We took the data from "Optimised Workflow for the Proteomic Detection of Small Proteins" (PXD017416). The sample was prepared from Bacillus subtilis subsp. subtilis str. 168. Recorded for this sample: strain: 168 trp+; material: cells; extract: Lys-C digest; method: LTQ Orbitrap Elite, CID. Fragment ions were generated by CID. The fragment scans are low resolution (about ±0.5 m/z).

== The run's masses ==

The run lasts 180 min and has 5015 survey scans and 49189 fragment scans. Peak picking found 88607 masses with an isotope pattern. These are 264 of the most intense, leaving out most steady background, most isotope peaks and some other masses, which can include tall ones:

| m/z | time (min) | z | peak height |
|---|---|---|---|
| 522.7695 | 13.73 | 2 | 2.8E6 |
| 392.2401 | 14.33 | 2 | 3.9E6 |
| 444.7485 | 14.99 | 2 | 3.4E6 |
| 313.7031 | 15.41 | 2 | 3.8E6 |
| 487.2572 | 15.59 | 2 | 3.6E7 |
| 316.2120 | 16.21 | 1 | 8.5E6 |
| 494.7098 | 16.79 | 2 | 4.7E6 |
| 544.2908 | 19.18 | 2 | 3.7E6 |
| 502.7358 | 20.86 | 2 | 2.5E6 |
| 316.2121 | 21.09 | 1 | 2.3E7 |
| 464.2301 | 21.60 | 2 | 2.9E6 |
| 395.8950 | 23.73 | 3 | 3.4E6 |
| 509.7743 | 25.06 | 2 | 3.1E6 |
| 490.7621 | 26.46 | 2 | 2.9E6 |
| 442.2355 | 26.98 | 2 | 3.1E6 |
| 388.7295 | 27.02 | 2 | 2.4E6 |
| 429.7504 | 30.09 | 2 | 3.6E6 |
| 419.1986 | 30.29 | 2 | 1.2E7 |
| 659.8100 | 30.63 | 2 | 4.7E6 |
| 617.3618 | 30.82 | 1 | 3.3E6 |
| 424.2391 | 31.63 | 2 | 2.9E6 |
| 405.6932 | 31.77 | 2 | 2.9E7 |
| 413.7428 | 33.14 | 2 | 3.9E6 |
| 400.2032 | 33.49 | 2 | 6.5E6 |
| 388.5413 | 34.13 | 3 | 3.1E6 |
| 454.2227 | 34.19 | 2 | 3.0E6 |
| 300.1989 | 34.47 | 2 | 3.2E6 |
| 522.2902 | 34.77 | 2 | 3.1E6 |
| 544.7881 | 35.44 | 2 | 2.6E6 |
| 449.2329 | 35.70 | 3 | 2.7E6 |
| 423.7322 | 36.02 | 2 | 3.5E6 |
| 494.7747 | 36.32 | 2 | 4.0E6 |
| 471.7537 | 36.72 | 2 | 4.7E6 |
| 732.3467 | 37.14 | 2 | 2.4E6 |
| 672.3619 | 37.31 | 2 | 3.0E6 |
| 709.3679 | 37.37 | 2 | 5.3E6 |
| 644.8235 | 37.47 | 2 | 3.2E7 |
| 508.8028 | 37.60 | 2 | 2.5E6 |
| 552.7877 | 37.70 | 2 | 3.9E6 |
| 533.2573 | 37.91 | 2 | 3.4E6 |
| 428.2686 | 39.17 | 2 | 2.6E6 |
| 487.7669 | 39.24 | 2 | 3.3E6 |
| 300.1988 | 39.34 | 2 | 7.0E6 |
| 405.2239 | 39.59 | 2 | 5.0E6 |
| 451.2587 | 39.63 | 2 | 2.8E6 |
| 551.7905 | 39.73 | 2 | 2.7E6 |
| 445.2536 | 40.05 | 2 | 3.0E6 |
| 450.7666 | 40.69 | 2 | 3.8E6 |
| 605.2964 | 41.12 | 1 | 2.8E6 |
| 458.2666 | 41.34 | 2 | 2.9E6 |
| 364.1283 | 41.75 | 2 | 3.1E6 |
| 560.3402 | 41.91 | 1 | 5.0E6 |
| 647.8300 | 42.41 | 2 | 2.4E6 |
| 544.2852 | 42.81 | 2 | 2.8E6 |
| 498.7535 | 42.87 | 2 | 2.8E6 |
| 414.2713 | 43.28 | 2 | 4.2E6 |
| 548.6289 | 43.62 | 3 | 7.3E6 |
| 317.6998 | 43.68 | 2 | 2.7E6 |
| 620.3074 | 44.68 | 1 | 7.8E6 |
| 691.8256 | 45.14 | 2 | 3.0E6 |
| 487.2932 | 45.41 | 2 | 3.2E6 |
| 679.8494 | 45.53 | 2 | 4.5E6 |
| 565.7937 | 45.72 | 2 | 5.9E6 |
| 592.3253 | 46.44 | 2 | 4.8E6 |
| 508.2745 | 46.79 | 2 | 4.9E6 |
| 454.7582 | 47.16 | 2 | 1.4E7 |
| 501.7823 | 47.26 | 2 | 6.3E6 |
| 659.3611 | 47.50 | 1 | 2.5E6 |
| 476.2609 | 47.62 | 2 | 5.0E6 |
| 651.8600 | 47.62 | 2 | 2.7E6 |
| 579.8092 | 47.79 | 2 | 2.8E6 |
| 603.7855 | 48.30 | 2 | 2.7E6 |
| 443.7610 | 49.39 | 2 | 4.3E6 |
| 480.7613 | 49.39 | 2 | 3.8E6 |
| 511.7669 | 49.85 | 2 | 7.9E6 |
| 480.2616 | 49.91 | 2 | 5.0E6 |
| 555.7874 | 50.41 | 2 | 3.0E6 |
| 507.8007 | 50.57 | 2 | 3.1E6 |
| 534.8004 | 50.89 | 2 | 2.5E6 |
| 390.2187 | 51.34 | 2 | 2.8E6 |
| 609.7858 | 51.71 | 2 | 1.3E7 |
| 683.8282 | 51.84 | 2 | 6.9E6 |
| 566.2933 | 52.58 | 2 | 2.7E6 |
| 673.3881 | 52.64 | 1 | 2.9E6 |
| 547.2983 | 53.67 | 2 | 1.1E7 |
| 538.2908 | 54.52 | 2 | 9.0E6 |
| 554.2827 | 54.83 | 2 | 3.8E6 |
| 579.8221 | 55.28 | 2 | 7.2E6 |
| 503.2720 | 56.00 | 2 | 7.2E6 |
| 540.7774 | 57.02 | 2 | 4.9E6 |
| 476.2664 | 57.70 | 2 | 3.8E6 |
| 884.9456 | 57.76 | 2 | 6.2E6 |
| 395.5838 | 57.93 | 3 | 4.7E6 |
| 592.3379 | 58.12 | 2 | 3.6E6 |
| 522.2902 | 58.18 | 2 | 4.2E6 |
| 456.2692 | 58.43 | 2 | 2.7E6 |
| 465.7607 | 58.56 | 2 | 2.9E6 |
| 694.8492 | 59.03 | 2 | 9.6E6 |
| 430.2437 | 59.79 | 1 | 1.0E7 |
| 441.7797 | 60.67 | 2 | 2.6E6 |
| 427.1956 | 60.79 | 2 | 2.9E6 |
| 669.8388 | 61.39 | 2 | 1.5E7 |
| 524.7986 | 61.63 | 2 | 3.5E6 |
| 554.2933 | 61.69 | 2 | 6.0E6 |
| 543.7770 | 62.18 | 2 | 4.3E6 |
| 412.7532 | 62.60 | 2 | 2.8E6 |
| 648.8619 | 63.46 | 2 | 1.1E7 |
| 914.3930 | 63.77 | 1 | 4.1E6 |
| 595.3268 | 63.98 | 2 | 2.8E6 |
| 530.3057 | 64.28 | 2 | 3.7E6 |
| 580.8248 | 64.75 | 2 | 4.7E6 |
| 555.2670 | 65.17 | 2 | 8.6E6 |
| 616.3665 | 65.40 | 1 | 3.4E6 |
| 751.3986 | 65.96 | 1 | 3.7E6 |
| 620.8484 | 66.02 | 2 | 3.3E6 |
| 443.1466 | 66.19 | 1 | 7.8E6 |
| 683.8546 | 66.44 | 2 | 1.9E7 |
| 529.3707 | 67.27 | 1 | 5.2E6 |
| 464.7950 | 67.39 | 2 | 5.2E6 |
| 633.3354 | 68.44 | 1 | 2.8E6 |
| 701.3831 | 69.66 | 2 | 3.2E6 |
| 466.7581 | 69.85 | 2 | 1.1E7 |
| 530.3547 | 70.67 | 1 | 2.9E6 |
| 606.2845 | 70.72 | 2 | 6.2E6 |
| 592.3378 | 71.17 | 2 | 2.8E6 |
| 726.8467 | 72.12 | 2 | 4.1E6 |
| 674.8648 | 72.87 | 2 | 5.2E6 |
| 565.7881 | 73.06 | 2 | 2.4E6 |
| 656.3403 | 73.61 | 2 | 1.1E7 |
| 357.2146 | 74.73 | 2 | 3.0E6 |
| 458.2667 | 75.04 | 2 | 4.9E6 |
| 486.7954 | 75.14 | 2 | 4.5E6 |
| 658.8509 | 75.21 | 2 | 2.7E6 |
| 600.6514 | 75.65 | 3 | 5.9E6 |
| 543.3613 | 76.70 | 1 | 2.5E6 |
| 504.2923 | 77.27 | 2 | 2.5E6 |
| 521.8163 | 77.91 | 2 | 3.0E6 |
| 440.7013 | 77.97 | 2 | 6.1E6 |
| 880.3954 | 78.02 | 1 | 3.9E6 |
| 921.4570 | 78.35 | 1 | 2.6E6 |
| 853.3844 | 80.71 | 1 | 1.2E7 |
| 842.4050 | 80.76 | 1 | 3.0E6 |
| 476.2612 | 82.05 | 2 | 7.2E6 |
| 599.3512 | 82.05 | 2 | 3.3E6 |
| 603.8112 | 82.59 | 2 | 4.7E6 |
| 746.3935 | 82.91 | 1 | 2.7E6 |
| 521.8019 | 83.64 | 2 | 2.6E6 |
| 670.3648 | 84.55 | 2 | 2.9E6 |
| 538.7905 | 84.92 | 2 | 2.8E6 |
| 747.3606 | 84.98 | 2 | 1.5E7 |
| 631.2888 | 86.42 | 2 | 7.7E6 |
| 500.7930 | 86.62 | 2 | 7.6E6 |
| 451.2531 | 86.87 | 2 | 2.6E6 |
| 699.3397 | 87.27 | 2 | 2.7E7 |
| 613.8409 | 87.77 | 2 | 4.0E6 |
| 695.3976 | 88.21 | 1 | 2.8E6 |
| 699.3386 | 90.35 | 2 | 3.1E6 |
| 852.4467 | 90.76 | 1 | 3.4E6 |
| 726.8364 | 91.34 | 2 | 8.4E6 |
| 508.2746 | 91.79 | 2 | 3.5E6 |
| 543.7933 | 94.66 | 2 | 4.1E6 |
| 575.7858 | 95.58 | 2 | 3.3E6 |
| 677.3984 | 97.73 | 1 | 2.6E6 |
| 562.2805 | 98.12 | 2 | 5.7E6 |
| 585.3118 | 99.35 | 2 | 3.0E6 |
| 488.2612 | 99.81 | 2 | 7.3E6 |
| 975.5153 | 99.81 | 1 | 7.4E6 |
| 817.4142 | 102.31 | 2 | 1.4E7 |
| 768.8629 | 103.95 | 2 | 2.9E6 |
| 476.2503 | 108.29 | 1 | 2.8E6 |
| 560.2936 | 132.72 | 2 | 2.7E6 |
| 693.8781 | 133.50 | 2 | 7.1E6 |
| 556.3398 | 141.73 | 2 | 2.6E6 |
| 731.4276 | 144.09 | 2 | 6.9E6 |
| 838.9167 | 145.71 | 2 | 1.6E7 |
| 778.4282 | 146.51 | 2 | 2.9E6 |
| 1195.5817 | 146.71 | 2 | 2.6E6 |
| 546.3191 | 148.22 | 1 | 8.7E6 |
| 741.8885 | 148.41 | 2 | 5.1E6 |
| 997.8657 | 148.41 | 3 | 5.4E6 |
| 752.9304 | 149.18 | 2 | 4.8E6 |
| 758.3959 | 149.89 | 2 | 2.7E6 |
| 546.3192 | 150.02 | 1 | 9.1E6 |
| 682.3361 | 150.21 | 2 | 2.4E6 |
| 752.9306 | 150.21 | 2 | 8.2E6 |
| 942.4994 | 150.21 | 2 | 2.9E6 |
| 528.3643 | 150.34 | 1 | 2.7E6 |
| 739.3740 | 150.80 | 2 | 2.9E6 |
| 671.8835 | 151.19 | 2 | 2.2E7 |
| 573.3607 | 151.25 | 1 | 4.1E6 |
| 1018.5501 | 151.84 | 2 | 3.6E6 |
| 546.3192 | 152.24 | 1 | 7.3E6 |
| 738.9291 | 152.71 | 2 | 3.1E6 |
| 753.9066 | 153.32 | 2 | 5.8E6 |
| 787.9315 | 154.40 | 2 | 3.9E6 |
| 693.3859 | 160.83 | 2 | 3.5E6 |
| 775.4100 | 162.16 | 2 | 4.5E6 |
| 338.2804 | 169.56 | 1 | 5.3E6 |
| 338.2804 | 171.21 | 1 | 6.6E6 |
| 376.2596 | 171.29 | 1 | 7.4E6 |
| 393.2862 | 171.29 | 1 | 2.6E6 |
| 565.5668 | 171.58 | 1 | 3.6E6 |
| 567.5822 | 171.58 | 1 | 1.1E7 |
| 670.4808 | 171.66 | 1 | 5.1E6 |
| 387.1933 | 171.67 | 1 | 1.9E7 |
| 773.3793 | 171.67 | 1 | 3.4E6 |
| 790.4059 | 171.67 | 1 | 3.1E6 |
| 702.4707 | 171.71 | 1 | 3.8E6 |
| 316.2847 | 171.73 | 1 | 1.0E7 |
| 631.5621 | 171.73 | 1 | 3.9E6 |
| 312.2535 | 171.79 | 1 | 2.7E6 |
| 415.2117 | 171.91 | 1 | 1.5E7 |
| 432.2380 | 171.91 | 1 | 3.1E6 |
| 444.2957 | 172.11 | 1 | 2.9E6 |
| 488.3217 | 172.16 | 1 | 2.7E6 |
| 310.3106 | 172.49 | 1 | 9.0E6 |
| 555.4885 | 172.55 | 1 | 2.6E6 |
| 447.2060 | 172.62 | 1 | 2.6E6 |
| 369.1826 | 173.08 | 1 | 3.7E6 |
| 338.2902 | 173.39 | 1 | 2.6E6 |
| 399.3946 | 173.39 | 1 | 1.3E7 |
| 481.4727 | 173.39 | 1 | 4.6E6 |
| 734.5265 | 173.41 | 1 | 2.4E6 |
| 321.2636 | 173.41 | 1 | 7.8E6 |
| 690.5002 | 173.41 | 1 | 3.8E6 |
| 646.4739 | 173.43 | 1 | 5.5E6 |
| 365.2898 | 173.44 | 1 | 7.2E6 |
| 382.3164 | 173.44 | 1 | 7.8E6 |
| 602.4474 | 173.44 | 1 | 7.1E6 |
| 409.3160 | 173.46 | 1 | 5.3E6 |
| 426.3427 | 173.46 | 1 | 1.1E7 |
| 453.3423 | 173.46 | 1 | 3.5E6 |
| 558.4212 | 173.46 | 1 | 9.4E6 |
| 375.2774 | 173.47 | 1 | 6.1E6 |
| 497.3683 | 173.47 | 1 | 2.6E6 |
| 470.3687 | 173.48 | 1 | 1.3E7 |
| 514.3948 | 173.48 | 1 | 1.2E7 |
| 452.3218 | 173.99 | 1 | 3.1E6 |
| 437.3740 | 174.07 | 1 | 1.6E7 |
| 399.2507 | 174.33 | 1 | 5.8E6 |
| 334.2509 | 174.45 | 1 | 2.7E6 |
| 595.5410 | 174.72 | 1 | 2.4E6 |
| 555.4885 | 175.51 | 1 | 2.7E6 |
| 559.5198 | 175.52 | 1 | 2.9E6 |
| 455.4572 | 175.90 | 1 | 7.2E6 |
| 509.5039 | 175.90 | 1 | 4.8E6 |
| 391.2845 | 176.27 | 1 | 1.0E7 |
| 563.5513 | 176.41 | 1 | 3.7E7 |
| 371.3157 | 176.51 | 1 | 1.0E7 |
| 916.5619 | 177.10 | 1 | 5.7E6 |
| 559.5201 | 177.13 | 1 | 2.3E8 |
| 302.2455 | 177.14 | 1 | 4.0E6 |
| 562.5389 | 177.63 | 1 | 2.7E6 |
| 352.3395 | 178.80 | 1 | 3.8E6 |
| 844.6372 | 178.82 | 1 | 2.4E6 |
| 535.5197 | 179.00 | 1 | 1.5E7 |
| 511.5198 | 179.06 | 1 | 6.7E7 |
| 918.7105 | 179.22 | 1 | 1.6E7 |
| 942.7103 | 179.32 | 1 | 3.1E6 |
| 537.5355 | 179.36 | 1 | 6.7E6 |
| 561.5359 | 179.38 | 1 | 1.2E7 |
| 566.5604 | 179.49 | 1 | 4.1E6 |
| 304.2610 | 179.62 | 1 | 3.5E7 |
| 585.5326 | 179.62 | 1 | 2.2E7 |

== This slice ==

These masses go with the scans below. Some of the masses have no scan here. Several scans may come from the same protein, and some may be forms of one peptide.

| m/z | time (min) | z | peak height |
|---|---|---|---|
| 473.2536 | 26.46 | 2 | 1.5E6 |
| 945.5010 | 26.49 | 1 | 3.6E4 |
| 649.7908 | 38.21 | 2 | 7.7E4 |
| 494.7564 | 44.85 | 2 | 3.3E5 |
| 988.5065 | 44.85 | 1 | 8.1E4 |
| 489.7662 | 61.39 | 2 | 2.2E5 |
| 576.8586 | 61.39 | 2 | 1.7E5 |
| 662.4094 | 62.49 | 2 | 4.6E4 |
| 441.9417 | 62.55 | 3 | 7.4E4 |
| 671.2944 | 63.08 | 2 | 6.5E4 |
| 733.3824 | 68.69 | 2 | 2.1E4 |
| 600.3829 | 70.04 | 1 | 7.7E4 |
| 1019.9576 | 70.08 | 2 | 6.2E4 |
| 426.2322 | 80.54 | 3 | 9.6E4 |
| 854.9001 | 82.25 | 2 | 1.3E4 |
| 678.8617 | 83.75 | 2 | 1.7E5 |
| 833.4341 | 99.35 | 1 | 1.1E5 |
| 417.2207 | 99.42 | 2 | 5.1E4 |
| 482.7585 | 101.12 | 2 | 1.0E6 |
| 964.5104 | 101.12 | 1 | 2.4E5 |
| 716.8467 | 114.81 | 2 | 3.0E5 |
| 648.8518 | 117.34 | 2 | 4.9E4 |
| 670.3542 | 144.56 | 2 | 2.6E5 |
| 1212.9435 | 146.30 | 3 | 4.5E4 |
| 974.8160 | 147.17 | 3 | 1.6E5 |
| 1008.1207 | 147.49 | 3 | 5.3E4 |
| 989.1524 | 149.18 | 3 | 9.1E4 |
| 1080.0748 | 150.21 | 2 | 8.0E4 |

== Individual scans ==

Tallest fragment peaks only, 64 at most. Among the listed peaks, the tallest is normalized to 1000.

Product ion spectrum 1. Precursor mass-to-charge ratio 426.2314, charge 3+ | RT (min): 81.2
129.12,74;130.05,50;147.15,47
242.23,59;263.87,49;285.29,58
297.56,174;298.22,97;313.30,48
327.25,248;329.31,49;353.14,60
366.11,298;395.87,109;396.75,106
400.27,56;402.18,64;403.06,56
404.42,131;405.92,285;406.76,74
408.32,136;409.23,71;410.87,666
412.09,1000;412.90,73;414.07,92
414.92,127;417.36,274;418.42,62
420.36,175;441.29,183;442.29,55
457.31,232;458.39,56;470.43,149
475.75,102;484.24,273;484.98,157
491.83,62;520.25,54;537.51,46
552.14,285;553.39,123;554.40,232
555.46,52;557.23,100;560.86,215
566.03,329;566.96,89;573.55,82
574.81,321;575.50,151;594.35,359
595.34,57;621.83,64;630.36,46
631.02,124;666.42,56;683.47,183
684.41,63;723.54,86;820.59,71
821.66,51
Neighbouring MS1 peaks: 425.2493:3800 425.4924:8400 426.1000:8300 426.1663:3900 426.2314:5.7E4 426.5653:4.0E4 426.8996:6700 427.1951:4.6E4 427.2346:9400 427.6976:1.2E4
Best hit: (carb)-LRQIEHFYK 85%
Source protein: Vegetative catalase (katA, P26901)
What each peak is: 410.87: b6^2, 594.35: y4, 566.03: b8^2, 484.24: b7^2, 554.40: b4, 457.31: y3, 560.86: y8^2, 441.29: b3, 683.47: b5, 420.36: p-18^3, 723.54: y5, 820.59: b6, 684.41: b5+i, 285.29: a2, 595.34: y4+i, 458.39: y3+i, 666.42: b5-17, 442.29: b3+i, 555.46: b4+i, 313.30: b2, 147.15: y1

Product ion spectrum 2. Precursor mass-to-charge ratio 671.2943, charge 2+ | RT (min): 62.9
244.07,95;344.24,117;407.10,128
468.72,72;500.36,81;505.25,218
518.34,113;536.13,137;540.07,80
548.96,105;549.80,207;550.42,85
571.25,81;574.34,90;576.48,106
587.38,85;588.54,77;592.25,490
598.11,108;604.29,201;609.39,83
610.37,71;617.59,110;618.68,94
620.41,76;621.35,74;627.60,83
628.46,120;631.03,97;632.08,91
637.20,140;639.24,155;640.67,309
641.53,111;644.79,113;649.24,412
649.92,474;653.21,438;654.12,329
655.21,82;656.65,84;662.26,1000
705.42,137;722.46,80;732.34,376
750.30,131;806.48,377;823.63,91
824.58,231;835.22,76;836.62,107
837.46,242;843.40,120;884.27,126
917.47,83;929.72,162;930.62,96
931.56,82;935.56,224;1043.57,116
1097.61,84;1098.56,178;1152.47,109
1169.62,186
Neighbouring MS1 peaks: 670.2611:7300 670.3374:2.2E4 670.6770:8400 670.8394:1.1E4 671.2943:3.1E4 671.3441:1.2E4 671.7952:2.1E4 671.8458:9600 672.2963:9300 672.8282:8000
Best hit: (carb)-EAYETLSDDQK 90%
Source protein: Chaperone protein DnaJ (dnaJ, P17631)
What each peak is: 662.26: p-18^2, 592.25: y5, 806.48: y7, 732.34: b6-18, 837.46: b7, 935.56: y8, 505.25: y4, 549.80: y9^2, 1169.62: y10, 1098.56: y9, 637.20: b5, 536.13: b4, 705.42: y6, 750.30: b6, 407.10: b3, 518.34: b4-18, 244.07: b2, 917.47: y8-18, 722.46: a6

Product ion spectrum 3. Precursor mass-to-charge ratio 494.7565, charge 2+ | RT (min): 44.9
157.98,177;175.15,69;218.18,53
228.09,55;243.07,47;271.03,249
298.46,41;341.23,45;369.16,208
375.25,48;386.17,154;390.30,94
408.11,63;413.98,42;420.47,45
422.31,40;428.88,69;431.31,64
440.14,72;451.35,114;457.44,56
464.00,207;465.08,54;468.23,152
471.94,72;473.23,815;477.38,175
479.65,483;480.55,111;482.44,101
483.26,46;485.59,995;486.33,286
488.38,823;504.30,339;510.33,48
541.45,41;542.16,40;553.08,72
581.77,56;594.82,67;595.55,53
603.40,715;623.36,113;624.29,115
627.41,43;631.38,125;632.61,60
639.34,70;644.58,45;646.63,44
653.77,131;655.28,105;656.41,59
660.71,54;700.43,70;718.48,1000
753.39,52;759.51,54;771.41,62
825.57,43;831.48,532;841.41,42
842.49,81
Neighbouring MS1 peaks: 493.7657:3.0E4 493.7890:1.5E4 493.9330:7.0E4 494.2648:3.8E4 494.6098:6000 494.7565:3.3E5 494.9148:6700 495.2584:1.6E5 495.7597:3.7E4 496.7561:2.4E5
Best hit: (carb)-NLDVNTAAK 85%
Source protein: Vegetative catalase (katA, P26901)
What each peak is: 718.48: y7, 485.59: p-18^2, 603.40: y6, 831.48: y8, 504.30: y5, 271.03: b2, 369.16: b3-17, 157.98: b1, 386.17: b3, 468.23: b4-17, 390.30: y4, 842.49: b8, 771.41: b7, 218.18: y2, 753.39: b7-18, 243.07: a2

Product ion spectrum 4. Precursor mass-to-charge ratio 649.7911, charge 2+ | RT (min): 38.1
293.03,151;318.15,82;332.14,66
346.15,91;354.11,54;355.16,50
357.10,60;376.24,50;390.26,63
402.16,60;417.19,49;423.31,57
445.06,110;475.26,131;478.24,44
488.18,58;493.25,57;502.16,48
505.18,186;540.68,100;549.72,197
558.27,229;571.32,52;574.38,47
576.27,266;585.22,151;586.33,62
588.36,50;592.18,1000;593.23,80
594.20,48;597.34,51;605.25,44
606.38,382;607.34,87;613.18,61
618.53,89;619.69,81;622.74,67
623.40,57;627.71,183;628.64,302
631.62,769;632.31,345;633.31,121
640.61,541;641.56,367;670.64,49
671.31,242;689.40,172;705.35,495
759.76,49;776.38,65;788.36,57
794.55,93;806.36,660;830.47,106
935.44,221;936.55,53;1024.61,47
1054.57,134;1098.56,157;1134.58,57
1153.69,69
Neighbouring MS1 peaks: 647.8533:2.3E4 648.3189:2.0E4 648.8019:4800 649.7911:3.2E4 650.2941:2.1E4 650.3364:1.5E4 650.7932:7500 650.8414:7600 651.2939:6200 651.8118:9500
Compared with scan 2, the neutral mass is about 43.01 Da lighter. The peaks in common include scan 2's y4, y5, y6, y7, y8, y9 and y9^2. Shifted by that mass: scan 2's b4 to 493.25, b5 to 594.20.
Best hit: EAYETLSDDQK 99%
Source protein: Chaperone protein DnaJ (dnaJ, P17631)
What each peak is: 592.18: y5, 806.36: y7, 640.61: p-18^2, 705.35: y6, 576.27: b5-18, 935.44: y8, 549.72: y9^2, 505.18: y4, 689.40: b6-18, 1098.56: y9, 585.22: y10^2, 475.26: b4-18, 346.15: b3-18, 593.23: y5+i, 776.38: b7-18, 390.26: y3, 488.18: y4-17, 788.36: y7-18, 1134.58: b10-18, 493.25: b4, 936.55: y8+i, 594.20: b5, 574.38: y5-18

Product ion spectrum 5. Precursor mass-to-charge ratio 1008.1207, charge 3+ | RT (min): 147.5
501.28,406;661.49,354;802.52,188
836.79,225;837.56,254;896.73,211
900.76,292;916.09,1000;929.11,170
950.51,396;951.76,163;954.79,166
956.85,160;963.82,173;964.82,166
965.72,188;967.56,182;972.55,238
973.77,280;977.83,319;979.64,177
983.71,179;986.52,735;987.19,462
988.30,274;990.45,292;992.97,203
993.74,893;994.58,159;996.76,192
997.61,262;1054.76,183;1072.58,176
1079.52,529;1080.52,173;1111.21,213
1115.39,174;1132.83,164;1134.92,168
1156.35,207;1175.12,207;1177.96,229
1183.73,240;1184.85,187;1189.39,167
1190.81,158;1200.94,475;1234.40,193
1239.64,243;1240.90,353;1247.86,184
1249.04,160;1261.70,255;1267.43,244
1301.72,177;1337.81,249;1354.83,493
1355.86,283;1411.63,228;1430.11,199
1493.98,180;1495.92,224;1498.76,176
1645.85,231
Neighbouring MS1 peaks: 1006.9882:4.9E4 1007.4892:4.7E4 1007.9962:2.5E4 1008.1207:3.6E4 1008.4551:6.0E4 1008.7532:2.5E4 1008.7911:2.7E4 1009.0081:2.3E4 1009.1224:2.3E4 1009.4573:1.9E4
Best hit: (carb)-IAGENPDYHTEDLFNAIENGDYPAWK 30%
Source protein: Vegetative catalase (katA, P26901), if the peptide is right
What each peak is: 916.09: b16^2, 1079.52: y9, 501.28: y4, 950.51: y8, 1261.70: b22^2, 972.55: b17^2, 1645.85: b14, 1498.76: b13, 1080.52: y9+i

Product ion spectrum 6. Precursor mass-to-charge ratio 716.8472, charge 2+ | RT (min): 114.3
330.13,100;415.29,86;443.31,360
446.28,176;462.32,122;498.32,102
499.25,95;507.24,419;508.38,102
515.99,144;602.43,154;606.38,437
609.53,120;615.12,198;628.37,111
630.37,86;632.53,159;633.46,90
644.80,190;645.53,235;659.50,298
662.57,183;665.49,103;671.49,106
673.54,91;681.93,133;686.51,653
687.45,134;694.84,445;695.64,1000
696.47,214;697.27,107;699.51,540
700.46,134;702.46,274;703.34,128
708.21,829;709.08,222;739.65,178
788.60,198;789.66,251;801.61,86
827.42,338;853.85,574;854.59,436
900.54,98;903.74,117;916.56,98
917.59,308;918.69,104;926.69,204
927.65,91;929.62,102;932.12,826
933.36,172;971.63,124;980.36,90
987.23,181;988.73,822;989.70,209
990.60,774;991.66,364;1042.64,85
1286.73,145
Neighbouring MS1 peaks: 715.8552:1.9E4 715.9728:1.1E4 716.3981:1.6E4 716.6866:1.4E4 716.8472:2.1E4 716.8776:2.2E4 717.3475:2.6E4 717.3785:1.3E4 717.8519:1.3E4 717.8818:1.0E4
Best hit: (carb)-WTNAEGEGVWIK 80%
Source protein: Vegetative catalase (katA, P26901), if the peptide is right
What each peak is: 708.21: p-18^2, 988.73: y9, 917.59: y8, 702.46: b6, 645.53: b5, 989.70: y9+i, 788.60: y7, 446.28: y3, 602.43: y5, 1286.73: b11, 703.34: b6+i, 971.63: y9-17, 628.37: b5-17, 918.69: y8+i, 498.32: b4-18

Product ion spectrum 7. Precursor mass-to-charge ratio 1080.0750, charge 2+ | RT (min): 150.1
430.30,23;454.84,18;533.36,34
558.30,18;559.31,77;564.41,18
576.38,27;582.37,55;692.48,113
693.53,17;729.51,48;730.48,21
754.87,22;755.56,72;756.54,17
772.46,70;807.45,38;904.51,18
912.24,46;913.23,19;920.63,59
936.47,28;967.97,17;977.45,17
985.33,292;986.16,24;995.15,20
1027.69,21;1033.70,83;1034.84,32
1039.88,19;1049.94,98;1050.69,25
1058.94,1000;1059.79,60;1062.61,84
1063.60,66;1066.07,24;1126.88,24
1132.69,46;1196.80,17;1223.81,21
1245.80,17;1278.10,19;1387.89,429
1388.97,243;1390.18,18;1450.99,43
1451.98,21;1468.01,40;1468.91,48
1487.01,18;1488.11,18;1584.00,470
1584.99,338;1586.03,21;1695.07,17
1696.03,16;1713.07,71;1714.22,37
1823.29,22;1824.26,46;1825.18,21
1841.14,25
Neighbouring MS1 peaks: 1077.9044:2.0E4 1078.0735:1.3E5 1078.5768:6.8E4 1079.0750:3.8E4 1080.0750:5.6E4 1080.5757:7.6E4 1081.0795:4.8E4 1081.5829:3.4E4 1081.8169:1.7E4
Best hit: (carb)-FKQEPVPSAVILDMLETAK 85%
Source protein: Putative NAD(P)H nitroreductase YfhC (yfhC, O31571)
What each peak is: 1584.00: y15, 1387.89: y13, 1584.99: y15+i, 985.33: y18^2, 1388.97: y13+i, 692.48: y6, 1033.70: y9, 559.31: b4-17, 755.56: b6-17, 1713.07: y16, 772.46: b6, 920.63: y8, 1468.91: y14-18, 1132.69: y10, 1450.99: b13-17, 1468.01: b13, 807.45: y7, 1714.22: y16+i, 1034.84: y9+i, 576.38: b4, 1126.88: b10, 430.30: b3-17, 1451.98: b13-17+i, 1027.69: b9, 693.53: y6+i, 756.54: b6-17+i

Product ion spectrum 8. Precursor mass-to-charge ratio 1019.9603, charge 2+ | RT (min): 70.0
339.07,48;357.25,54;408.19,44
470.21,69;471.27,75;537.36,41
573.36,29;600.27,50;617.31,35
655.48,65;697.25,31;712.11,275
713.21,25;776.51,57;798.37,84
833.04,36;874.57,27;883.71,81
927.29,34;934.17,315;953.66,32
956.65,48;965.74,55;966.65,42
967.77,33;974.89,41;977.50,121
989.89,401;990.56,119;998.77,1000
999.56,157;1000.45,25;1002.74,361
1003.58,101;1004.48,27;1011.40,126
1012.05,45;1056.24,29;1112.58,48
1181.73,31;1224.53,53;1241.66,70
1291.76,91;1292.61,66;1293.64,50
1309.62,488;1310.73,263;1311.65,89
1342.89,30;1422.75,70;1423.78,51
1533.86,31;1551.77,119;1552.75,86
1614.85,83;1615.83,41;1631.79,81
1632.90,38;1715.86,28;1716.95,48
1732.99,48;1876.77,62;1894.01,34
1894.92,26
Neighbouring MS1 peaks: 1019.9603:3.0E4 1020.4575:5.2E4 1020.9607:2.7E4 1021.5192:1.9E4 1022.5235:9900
Best hit: (carb)-ETTIEIPREETC(cam)ETC(cam)K 85%
Source protein: Chaperone protein DnaJ (dnaJ, P17631)
What each peak is: 1309.62: y10, 934.17: y15^2, 712.11: y11^2, 1310.73: y10+i, 1551.77: y12, 1552.75: y12+i, 798.37: y6, 1614.85: b13-17, 883.71: y14^2, 1631.79: b13, 471.27: b4-17, 1241.66: b10, 1422.75: y11, 470.21: b4-18, 655.48: y10^2, 776.51: y12^2, 357.25: b3-18, 1423.78: y11+i, 600.27: b5-17, 1112.58: b9, 408.19: y3, 537.36: y4, 1615.83: b13-17+i, 1632.90: b13+i, 833.04: y13^2, 617.31: b5, 927.29: y7, 1533.86: y12-18, 697.25: y5, 1715.86: b14-17

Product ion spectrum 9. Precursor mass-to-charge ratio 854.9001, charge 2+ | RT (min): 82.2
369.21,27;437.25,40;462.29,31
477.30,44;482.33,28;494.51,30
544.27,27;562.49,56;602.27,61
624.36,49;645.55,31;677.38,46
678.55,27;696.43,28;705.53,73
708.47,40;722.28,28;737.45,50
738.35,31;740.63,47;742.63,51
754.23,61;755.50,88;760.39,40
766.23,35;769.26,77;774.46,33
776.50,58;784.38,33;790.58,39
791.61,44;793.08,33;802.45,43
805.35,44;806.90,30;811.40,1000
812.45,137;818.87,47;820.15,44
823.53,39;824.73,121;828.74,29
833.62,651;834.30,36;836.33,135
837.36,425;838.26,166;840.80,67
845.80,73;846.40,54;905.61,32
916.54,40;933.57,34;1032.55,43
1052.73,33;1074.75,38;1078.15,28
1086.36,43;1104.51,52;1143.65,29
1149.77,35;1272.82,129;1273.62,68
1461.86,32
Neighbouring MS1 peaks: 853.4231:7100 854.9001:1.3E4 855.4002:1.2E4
Best hit: (carb)-GAGAHGYFEVTNDVTK 40%
Source protein: Vegetative catalase (katA, P26901), if the peptide is right
What each peak is: 1272.82: y11, 1273.62: y11+i, 776.50: y7, 677.38: y6, 1032.55: b10, 437.25: b5, 933.57: b9, 905.61: y8, 462.29: y4

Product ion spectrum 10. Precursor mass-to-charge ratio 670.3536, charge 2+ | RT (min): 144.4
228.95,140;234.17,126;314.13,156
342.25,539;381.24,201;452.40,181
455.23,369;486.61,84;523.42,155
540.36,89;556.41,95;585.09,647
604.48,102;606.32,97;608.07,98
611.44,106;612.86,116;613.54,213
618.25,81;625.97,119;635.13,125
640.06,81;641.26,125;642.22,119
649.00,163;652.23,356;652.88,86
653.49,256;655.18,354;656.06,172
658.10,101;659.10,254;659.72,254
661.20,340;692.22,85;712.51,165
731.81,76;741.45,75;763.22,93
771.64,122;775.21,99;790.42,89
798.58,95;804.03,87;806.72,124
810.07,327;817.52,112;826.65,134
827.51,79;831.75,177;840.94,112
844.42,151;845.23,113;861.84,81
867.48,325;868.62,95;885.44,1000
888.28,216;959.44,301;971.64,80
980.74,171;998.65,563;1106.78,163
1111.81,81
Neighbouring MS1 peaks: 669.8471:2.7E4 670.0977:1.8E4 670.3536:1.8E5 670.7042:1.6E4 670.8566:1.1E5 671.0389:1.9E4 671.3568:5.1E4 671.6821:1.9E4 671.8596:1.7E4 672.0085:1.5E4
Best hit: (carb)-ANLINTFAAFSK 90%
Source protein: Putative NAD(P)H nitroreductase YfhC (yfhC, O31571)
What each peak is: 885.44: y8, 998.65: y9, 342.25: b3, 455.23: b4, 661.20: p-18^2, 959.44: b9, 888.28: b8, 613.54: y11^2, 381.24: y3, 452.40: y4, 1106.78: b10, 314.13: a3, 523.42: y5, 228.95: b2, 234.17: y2, 817.52: b7, 556.41: y10^2, 1111.81: y10

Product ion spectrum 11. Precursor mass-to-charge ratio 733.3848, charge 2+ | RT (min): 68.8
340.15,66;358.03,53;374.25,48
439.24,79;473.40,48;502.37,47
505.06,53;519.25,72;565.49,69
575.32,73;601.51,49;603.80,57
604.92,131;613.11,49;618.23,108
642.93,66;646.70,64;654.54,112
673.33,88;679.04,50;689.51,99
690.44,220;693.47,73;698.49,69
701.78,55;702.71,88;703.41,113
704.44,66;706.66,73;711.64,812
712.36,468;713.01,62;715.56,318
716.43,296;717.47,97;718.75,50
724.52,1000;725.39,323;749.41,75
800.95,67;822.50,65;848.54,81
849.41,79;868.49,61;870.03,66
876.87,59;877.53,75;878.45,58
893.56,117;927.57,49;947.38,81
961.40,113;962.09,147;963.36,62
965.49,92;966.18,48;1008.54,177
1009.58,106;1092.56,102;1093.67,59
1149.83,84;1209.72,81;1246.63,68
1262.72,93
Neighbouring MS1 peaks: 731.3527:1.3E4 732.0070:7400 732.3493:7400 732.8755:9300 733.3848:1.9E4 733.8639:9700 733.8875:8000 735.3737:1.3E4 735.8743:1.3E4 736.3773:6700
Best hit: (carb)-RTAFVMGASQGIGK 55%
Source protein: NADPH-dependent reductase BacG (bacG, P39644), if the peptide is right
What each peak is: 724.52: p-18^2, 618.23: b5, 1092.56: b10, 1262.72: b12, 1149.83: b11, 947.38: y10 or b9-17, 848.54: y9, 749.41: b6, 877.53: b8, 519.25: b4, 1093.67: b10+i, 601.51: b5-17, 374.25: y4

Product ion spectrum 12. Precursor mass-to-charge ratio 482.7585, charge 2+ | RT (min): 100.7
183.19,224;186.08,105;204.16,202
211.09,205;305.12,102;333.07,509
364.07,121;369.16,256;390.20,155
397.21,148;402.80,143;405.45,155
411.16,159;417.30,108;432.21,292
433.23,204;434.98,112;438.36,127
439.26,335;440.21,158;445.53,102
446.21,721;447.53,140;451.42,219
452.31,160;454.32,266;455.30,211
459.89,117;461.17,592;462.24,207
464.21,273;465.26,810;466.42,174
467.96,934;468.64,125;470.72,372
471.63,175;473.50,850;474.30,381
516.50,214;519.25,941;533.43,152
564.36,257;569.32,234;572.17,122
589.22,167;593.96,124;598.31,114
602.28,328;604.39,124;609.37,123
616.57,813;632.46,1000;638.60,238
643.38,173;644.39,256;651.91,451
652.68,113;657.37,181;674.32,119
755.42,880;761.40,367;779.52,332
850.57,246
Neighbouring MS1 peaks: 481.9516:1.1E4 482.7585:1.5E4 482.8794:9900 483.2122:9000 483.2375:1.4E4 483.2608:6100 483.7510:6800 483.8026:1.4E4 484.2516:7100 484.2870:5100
Best hit: (carb)-AAFLSEVGK 85%
Source protein: Vegetative catalase (katA, P26901)
What each peak is: 632.46: y6, 519.25: y5, 473.50: p-18^2, 446.21: b4, 333.07: b3, 761.40: b7, 779.52: y7, 432.21: y4, 644.39: b6-18, 850.57: y8, 204.16: y2, 533.43: b5, 186.08: b2, 305.12: a3

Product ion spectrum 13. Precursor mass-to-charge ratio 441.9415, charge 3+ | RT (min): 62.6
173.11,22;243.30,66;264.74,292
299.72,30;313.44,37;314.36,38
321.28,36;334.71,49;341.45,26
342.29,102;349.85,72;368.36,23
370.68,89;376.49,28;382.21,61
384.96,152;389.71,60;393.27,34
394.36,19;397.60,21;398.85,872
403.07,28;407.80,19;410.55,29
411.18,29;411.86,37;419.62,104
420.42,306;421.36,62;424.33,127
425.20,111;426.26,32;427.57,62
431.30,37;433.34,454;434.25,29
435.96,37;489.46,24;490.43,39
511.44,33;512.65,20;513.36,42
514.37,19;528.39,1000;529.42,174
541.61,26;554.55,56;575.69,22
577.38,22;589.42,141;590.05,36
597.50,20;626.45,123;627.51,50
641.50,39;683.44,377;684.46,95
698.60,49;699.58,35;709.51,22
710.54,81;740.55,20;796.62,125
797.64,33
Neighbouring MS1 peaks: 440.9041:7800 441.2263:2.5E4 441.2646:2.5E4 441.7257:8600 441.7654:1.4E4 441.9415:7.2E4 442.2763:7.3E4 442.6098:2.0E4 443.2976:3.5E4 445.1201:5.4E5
Best hit: RVAEGLGLPIK(carb)K 85%
Source protein: Vegetative catalase (katA, P26901)
What each peak is: 528.39: y4, 398.85: b8^2, 683.44: b7, 264.74: y4^2, 529.42: y4+i, 589.42: b11^2, 796.62: b8, 626.45: b6, 342.29: b7^2, 684.46: b7+i, 349.85: y6^2, 627.51: b6+i, 698.60: y6, 513.36: b5, 641.50: y5, 431.30: y3, 797.64: b8+i, 514.37: b5+i

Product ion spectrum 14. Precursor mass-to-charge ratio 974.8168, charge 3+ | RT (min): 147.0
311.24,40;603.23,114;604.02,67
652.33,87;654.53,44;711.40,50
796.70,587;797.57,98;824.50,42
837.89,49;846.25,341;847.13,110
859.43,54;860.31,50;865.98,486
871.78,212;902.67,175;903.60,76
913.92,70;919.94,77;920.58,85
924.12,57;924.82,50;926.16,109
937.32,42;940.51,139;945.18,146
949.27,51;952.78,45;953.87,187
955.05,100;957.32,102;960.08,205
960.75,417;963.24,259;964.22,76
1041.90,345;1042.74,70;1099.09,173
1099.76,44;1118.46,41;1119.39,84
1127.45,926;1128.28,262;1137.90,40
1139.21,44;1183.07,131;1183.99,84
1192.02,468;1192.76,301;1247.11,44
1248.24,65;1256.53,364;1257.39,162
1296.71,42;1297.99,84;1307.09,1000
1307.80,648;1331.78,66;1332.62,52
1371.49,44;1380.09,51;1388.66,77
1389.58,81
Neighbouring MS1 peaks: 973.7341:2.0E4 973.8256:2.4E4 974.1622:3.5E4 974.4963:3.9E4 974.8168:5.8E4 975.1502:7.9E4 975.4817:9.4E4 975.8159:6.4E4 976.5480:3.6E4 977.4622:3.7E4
Best hit: FYTEEGNYDIVGNNTPVFFIRDAIK 99%
Source protein: Vegetative catalase (katA, P26901)
What each peak is: 1307.09: y23^2, 1127.45: y20^2, 796.70: y14^2, 1192.02: y21^2, 1256.53: y22^2, 1041.90: y18^2, 846.25: y15^2, 871.78: y23^3, 960.08: y17^2, 902.67: y16^2, 1183.07: y21-17^2 or y21-18^2, 603.23: y10^2, 926.16: y24^3, 957.32: b17^2, 652.33: b5-18, 1119.39: b9, 1297.99: y23-18^2 or y23-17^2, 1331.78: b11, 859.43: b15^2, 1332.62: b11+i, 1247.11: y22-18^2, 1296.71: b22^2, 311.24: b2

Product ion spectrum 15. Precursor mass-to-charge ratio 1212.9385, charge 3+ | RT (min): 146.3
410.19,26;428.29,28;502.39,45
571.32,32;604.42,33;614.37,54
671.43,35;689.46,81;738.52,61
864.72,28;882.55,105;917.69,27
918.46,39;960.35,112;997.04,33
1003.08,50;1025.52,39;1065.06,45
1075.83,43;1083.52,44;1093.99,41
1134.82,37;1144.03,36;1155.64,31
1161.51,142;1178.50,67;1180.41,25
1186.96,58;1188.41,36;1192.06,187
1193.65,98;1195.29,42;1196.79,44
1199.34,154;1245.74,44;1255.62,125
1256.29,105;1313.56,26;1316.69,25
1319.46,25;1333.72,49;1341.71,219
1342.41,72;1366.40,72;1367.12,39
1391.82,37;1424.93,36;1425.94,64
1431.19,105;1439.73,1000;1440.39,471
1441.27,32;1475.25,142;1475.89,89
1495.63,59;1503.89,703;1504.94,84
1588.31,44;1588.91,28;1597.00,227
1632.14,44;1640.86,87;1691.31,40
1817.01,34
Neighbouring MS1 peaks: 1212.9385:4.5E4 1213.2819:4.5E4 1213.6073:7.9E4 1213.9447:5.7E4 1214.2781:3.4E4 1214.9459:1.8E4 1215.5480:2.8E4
Best hit: (carb)-LTTSWGAPVGDNQNSMTAGSRGPTLIQDVHLLEK 35%
Source protein: Vegetative catalase (katA, P26901), if the peptide is right
What each peak is: 1255.62: y23^2, 689.46: b6 or y19^3, 738.52: y6, 614.37: b5-18, 502.39: y4, 671.43: b6-18, 1817.01: y17-17, 428.29: b4-18, 917.69: y17^2

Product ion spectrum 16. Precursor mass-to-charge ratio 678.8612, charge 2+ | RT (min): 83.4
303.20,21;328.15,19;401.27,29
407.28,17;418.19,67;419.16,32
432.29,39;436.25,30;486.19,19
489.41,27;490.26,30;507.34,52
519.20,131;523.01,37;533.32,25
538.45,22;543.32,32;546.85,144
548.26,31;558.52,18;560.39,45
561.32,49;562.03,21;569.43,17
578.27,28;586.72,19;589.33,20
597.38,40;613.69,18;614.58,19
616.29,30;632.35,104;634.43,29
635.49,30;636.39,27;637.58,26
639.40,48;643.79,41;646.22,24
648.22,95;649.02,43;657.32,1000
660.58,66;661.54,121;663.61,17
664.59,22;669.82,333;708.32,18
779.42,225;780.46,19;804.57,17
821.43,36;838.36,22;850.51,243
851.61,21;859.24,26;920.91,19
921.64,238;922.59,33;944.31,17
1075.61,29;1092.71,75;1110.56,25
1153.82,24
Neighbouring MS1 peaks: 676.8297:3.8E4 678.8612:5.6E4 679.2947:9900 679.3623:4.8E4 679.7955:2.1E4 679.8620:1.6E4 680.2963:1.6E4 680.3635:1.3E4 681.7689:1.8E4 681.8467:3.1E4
Relative to scan 12, the neutral mass is about 392.21 Da heavier. Shared peaks include that scan's y4, y5, y6, y7 and y8. Moved by the same mass: that scan's b2 to 578.27 (b5 here), b4 to 838.36 (b7 here), b7 to 1153.82 (b10 here).
Best hit: YTK(carb)AAFLSEVGK 90%
Source protein: Vegetative catalase (katA, P26901)
What each peak is: 669.82: p-18^2, 850.51: y8, 921.64: y9, 779.42: y7, 546.85: y10^2, 519.20: y5, 632.35: y6, 1092.71: y10, 418.19: b3-18, 507.34: b4, 561.32: b5-17, 560.39: b5-18, 432.29: y4, 821.43: b7-17, 922.59: y9+i, 436.25: b3, 490.26: b4-17, 1075.61: y10-17, 578.27: b5, 489.41: b4-18, 1153.82: b10, 838.36: b7, 303.20: y3, 851.61: y8+i, 780.46: y7+i

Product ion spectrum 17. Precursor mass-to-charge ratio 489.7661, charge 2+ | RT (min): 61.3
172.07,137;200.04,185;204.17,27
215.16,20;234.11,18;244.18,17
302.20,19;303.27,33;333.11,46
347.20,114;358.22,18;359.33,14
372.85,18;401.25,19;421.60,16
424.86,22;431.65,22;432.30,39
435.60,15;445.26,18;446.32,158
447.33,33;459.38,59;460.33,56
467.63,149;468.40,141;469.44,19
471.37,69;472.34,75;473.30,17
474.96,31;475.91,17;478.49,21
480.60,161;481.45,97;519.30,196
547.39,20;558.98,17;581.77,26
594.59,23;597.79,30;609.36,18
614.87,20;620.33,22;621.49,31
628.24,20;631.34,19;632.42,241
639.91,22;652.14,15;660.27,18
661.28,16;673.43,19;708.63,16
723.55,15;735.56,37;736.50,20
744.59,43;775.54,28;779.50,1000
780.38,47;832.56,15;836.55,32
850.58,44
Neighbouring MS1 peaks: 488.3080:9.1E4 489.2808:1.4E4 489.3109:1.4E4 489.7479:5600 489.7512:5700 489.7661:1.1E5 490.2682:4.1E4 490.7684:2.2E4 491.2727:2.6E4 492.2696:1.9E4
Relative to scan 12, the neutral mass is about 14.02 Da heavier. The peaks in common include that scan's y2, y5, y6, y7 and y8. Moved by the same mass: that scan's b2 to 200.04, b3 to 347.20, b4 to 460.33, b5 to 547.39, b7 to 775.54.
Best hit: (cam)-AAFLSEVGK 85%
Source protein: Vegetative catalase (katA, P26901)
What each peak is: 779.50: y7, 632.42: y6, 519.30: y5, 200.04: b2, 480.60: p-18^2, 172.07: a2, 347.20: b3, 460.33: b4, 780.38: y7+i, 850.58: y8, 303.27: y3, 775.54: b7, 204.17: y2, 547.39: b5

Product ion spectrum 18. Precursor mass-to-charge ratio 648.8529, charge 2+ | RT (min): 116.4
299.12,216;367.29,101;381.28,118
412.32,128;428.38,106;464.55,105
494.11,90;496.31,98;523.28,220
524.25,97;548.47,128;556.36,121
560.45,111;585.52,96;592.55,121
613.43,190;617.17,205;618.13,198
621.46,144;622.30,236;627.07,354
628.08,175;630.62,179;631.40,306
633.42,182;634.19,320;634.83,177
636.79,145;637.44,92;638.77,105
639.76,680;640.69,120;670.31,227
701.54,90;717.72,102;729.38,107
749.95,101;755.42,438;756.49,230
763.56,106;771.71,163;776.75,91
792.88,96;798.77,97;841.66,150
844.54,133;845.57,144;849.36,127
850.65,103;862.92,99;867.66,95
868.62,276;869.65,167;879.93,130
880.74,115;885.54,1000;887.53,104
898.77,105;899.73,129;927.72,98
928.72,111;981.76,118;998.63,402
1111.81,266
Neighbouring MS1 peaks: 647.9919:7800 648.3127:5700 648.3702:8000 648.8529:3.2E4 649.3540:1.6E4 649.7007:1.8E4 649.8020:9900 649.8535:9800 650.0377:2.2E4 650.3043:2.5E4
Against scan 10, this peptide measures about 43.00 Da lighter. The peaks in common include scan 10's y3, y5, y8, y9, y10, y10^2 and y11^2. Shifted by that mass: scan 10's b3 to 299.12, b4 to 412.32, b8 to 845.57.
Best hit: ANLINTFAAFSK 99%
Source protein: Putative NAD(P)H nitroreductase YfhC (yfhC, O31571)
What each peak is: 885.54: y8, 639.76: p-18^2, 998.63: y9, 1111.81: y10, 670.31: y6, 523.28: y5, 299.12: b3, 613.43: y11^2, 845.57: b8, 412.32: b4, 556.36: y10^2, 381.28: y3, 524.25: y5+i

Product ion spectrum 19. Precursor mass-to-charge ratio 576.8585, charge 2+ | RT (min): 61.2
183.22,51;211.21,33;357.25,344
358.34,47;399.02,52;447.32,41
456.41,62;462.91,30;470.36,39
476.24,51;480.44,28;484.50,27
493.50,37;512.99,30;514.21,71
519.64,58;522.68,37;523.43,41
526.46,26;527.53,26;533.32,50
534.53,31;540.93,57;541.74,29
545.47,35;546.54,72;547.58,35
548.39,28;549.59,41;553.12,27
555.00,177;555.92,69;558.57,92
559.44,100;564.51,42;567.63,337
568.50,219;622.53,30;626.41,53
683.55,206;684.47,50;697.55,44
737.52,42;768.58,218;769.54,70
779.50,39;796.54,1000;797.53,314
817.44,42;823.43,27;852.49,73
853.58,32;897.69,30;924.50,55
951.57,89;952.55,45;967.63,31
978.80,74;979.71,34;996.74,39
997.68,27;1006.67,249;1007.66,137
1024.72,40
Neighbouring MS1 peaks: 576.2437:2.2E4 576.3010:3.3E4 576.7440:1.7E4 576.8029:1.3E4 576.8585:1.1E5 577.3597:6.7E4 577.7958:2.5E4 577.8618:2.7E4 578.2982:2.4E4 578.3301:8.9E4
Compared with scan 13, the neutral mass is about 171.10 Da lighter. Shared peaks include scan 13's b6, b7 and b8. Moved by the same mass: scan 13's y4 to 357.25 (y3 here), y5 to 470.36 (y4 here).
Best hit: RVAEGLGLPIK 99%
Source protein: Vegetative catalase (katA, P26901)
What each peak is: 796.54: b8, 357.25: y3, 567.63: p-18^2, 797.53: b8+i, 1006.67: b10, 768.58: a8, 683.55: b7, 1007.66: b10+i, 456.41: b4, 626.41: b6, 684.47: b7+i, 358.34: y3+i, 697.55: y7, 470.36: y4, 996.74: y10, 779.50: b8-17, 622.53: y6-18, 897.69: y9, 997.68: y10+i

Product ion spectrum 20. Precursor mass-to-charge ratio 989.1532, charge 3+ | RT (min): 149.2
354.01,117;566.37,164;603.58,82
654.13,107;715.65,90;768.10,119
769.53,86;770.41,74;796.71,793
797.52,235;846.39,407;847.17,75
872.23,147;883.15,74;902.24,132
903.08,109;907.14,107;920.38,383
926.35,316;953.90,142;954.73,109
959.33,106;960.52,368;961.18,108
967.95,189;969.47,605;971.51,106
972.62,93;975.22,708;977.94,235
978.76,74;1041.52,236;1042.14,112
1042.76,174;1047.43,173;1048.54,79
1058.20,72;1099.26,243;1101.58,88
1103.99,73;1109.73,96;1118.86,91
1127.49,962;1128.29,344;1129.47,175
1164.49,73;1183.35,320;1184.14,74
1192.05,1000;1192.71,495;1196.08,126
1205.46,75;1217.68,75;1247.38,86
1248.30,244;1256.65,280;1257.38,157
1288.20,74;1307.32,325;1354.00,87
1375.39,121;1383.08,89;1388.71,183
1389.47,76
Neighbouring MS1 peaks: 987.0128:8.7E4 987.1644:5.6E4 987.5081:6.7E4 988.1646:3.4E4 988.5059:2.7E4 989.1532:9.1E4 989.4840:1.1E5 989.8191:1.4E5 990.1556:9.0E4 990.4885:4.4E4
Against scan 14, this peptide measures about 43.01 Da heavier. Recurring here: scan 14's y10^2, y14^2, y15^2, y18^2, y20^2 and y21^2. Moved by the same mass: that scan's b2 to 354.01.
Best hit: (carb)-FYTEEGNYDIVGNNTPVFFIRDAIK 75%
Source protein: Vegetative catalase (katA, P26901), if the peptide is right
What each peak is: 1192.05: y21^2, 1127.49: y20^2, 796.71: y14^2, 846.39: y15^2, 920.38: b16-18^2, 1041.52: y18^2, 1047.43: b8, 566.37: b4-18, 768.10: y13^2, 354.01: b2, 654.13: y11^2, 1354.00: b23^2, 603.58: y10^2, 1048.54: b8+i, 1205.46: y10

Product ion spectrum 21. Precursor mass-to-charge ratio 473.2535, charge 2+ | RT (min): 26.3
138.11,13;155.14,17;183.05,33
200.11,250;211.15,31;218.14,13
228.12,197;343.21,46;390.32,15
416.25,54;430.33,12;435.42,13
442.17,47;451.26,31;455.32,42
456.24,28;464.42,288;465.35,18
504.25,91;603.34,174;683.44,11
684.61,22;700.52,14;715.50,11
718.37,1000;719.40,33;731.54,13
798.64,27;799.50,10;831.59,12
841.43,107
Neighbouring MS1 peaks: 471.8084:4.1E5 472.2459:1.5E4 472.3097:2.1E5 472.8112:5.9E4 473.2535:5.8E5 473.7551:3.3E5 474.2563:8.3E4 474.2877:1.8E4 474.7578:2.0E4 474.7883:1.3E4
Compared with scan 3, this peptide measures about 43.01 Da lighter. The peaks in common include scan 3's y2, y5, y6 and y7. Moved by the same mass: scan 3's b2 to 228.12, b3 to 343.21.
Best hit: NLDVNTAAK 99%
Source protein: Vegetative catalase (katA, P26901)
What each peak is: 718.37: y7, 464.42: p-18^2, 200.11: a2 or y2-18, 228.12: b2, 603.34: y6, 504.25: y5, 416.25: y8^2, 442.17: b4, 343.21: b3, 719.40: y7+i, 211.15: b2-17, 218.14: y2

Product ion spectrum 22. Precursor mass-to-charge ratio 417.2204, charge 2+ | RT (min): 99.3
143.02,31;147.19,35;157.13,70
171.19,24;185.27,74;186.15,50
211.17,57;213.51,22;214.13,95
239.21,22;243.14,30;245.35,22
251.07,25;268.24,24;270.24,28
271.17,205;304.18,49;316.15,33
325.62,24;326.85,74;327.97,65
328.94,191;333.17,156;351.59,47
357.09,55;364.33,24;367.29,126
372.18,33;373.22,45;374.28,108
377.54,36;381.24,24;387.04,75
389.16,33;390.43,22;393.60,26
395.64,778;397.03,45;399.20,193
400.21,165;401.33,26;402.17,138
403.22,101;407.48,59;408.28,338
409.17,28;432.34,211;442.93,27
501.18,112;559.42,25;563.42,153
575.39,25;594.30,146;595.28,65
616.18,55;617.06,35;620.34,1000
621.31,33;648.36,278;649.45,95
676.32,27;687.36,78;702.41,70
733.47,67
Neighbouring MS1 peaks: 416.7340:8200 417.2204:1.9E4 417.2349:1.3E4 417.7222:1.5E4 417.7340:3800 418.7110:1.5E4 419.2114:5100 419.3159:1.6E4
Best hit: (carb)-GIGMVWK 90%
Source protein: Putative NAD(P)H nitroreductase YfhC (yfhC, O31571)
What each peak is: 620.34: y5, 408.28: p-18^2, 432.34: y3, 271.17: b3, 333.17: y2, 563.42: y4, 402.17: b4, 367.29: y6^2, 501.18: b5, 214.13: b2, 687.36: b6, 733.47: y6, 147.19: y1, 621.31: y5+i, 316.15: y2-17, 243.14: a3

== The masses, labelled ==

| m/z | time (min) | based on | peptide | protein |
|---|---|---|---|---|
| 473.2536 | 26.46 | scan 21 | NLDVNTAAK | katA |
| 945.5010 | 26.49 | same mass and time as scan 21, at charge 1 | NLDVNTAAK | katA |
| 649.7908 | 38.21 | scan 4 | EAYETLSDDQK | dnaJ |
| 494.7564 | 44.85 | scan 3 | (carb)-NLDVNTAAK | katA |
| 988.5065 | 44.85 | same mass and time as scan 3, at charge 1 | (carb)-NLDVNTAAK | katA |
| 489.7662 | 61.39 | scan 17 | (cam)-AAFLSEVGK | katA |
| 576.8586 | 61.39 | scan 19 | RVAEGLGLPIK | katA |
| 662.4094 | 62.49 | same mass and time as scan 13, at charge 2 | RVAEGLGLPIK(carb)K | katA |
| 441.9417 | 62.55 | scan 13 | RVAEGLGLPIK(carb)K | katA |
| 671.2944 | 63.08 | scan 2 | (carb)-EAYETLSDDQK | dnaJ |
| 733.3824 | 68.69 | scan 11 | (carb)-RTAFVMGASQGIGK (uncertain) | bacG, if the peptide is right |
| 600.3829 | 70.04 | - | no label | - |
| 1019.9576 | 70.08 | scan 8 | (carb)-ETTIEIPREETC(cam)ETC(cam)K | dnaJ |
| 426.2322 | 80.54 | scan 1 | (carb)-LRQIEHFYK | katA |
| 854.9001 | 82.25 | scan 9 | (carb)-GAGAHGYFEVTNDVTK (only a guess) | katA, if the peptide is right |
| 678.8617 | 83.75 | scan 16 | YTK(carb)AAFLSEVGK | katA |
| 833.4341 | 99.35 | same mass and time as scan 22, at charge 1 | (carb)-GIGMVWK | yfhC |
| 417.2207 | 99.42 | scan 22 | (carb)-GIGMVWK | yfhC |
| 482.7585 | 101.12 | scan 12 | (carb)-AAFLSEVGK | katA |
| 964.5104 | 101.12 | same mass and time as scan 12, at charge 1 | (carb)-AAFLSEVGK | katA |
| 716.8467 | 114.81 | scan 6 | (carb)-WTNAEGEGVWIK (uncertain) | katA, if the peptide is right |
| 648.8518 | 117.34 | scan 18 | ANLINTFAAFSK | yfhC |
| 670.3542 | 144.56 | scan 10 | (carb)-ANLINTFAAFSK | yfhC |
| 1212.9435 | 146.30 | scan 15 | (carb)-LTTSWGAPVGDNQNSMTAGSRGPTLIQDVHLLEK (only a guess) | katA, if the peptide is right |
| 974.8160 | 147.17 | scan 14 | FYTEEGNYDIVGNNTPVFFIRDAIK | katA |
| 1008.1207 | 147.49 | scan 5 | (carb)-IAGENPDYHTEDLFNAIENGDYPAWK (only a guess) | katA, if the peptide is right |
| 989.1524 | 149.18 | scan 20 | (carb)-FYTEEGNYDIVGNNTPVFFIRDAIK (uncertain) | katA, if the peptide is right |
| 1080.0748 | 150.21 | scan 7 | (carb)-FKQEPVPSAVILDMLETAK | yfhC |

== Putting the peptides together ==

- Scans 1, 3, 12, 13, 14, 16, 17, 19 and 21: 7 peptides of Vegetative catalase (katA, P26901). These scans cover residues 73-84, 115-139, 223-231, 454-462 and 470-481 of its 483 residues. Scans 5, 6, 9, 15 and 20 may belong here too.
- Scans 2, 4 and 8: 2 peptides of Chaperone protein DnaJ (dnaJ, P17631). These scans cover residues 51-61 and 134-149 of its 375 residues.
- Scans 7, 10, 18 and 22: 3 peptides of Putative NAD(P)H nitroreductase YfhC (yfhC, O31571). These scans cover residues 26-44, 67-78 and 138-144 of its 194 residues.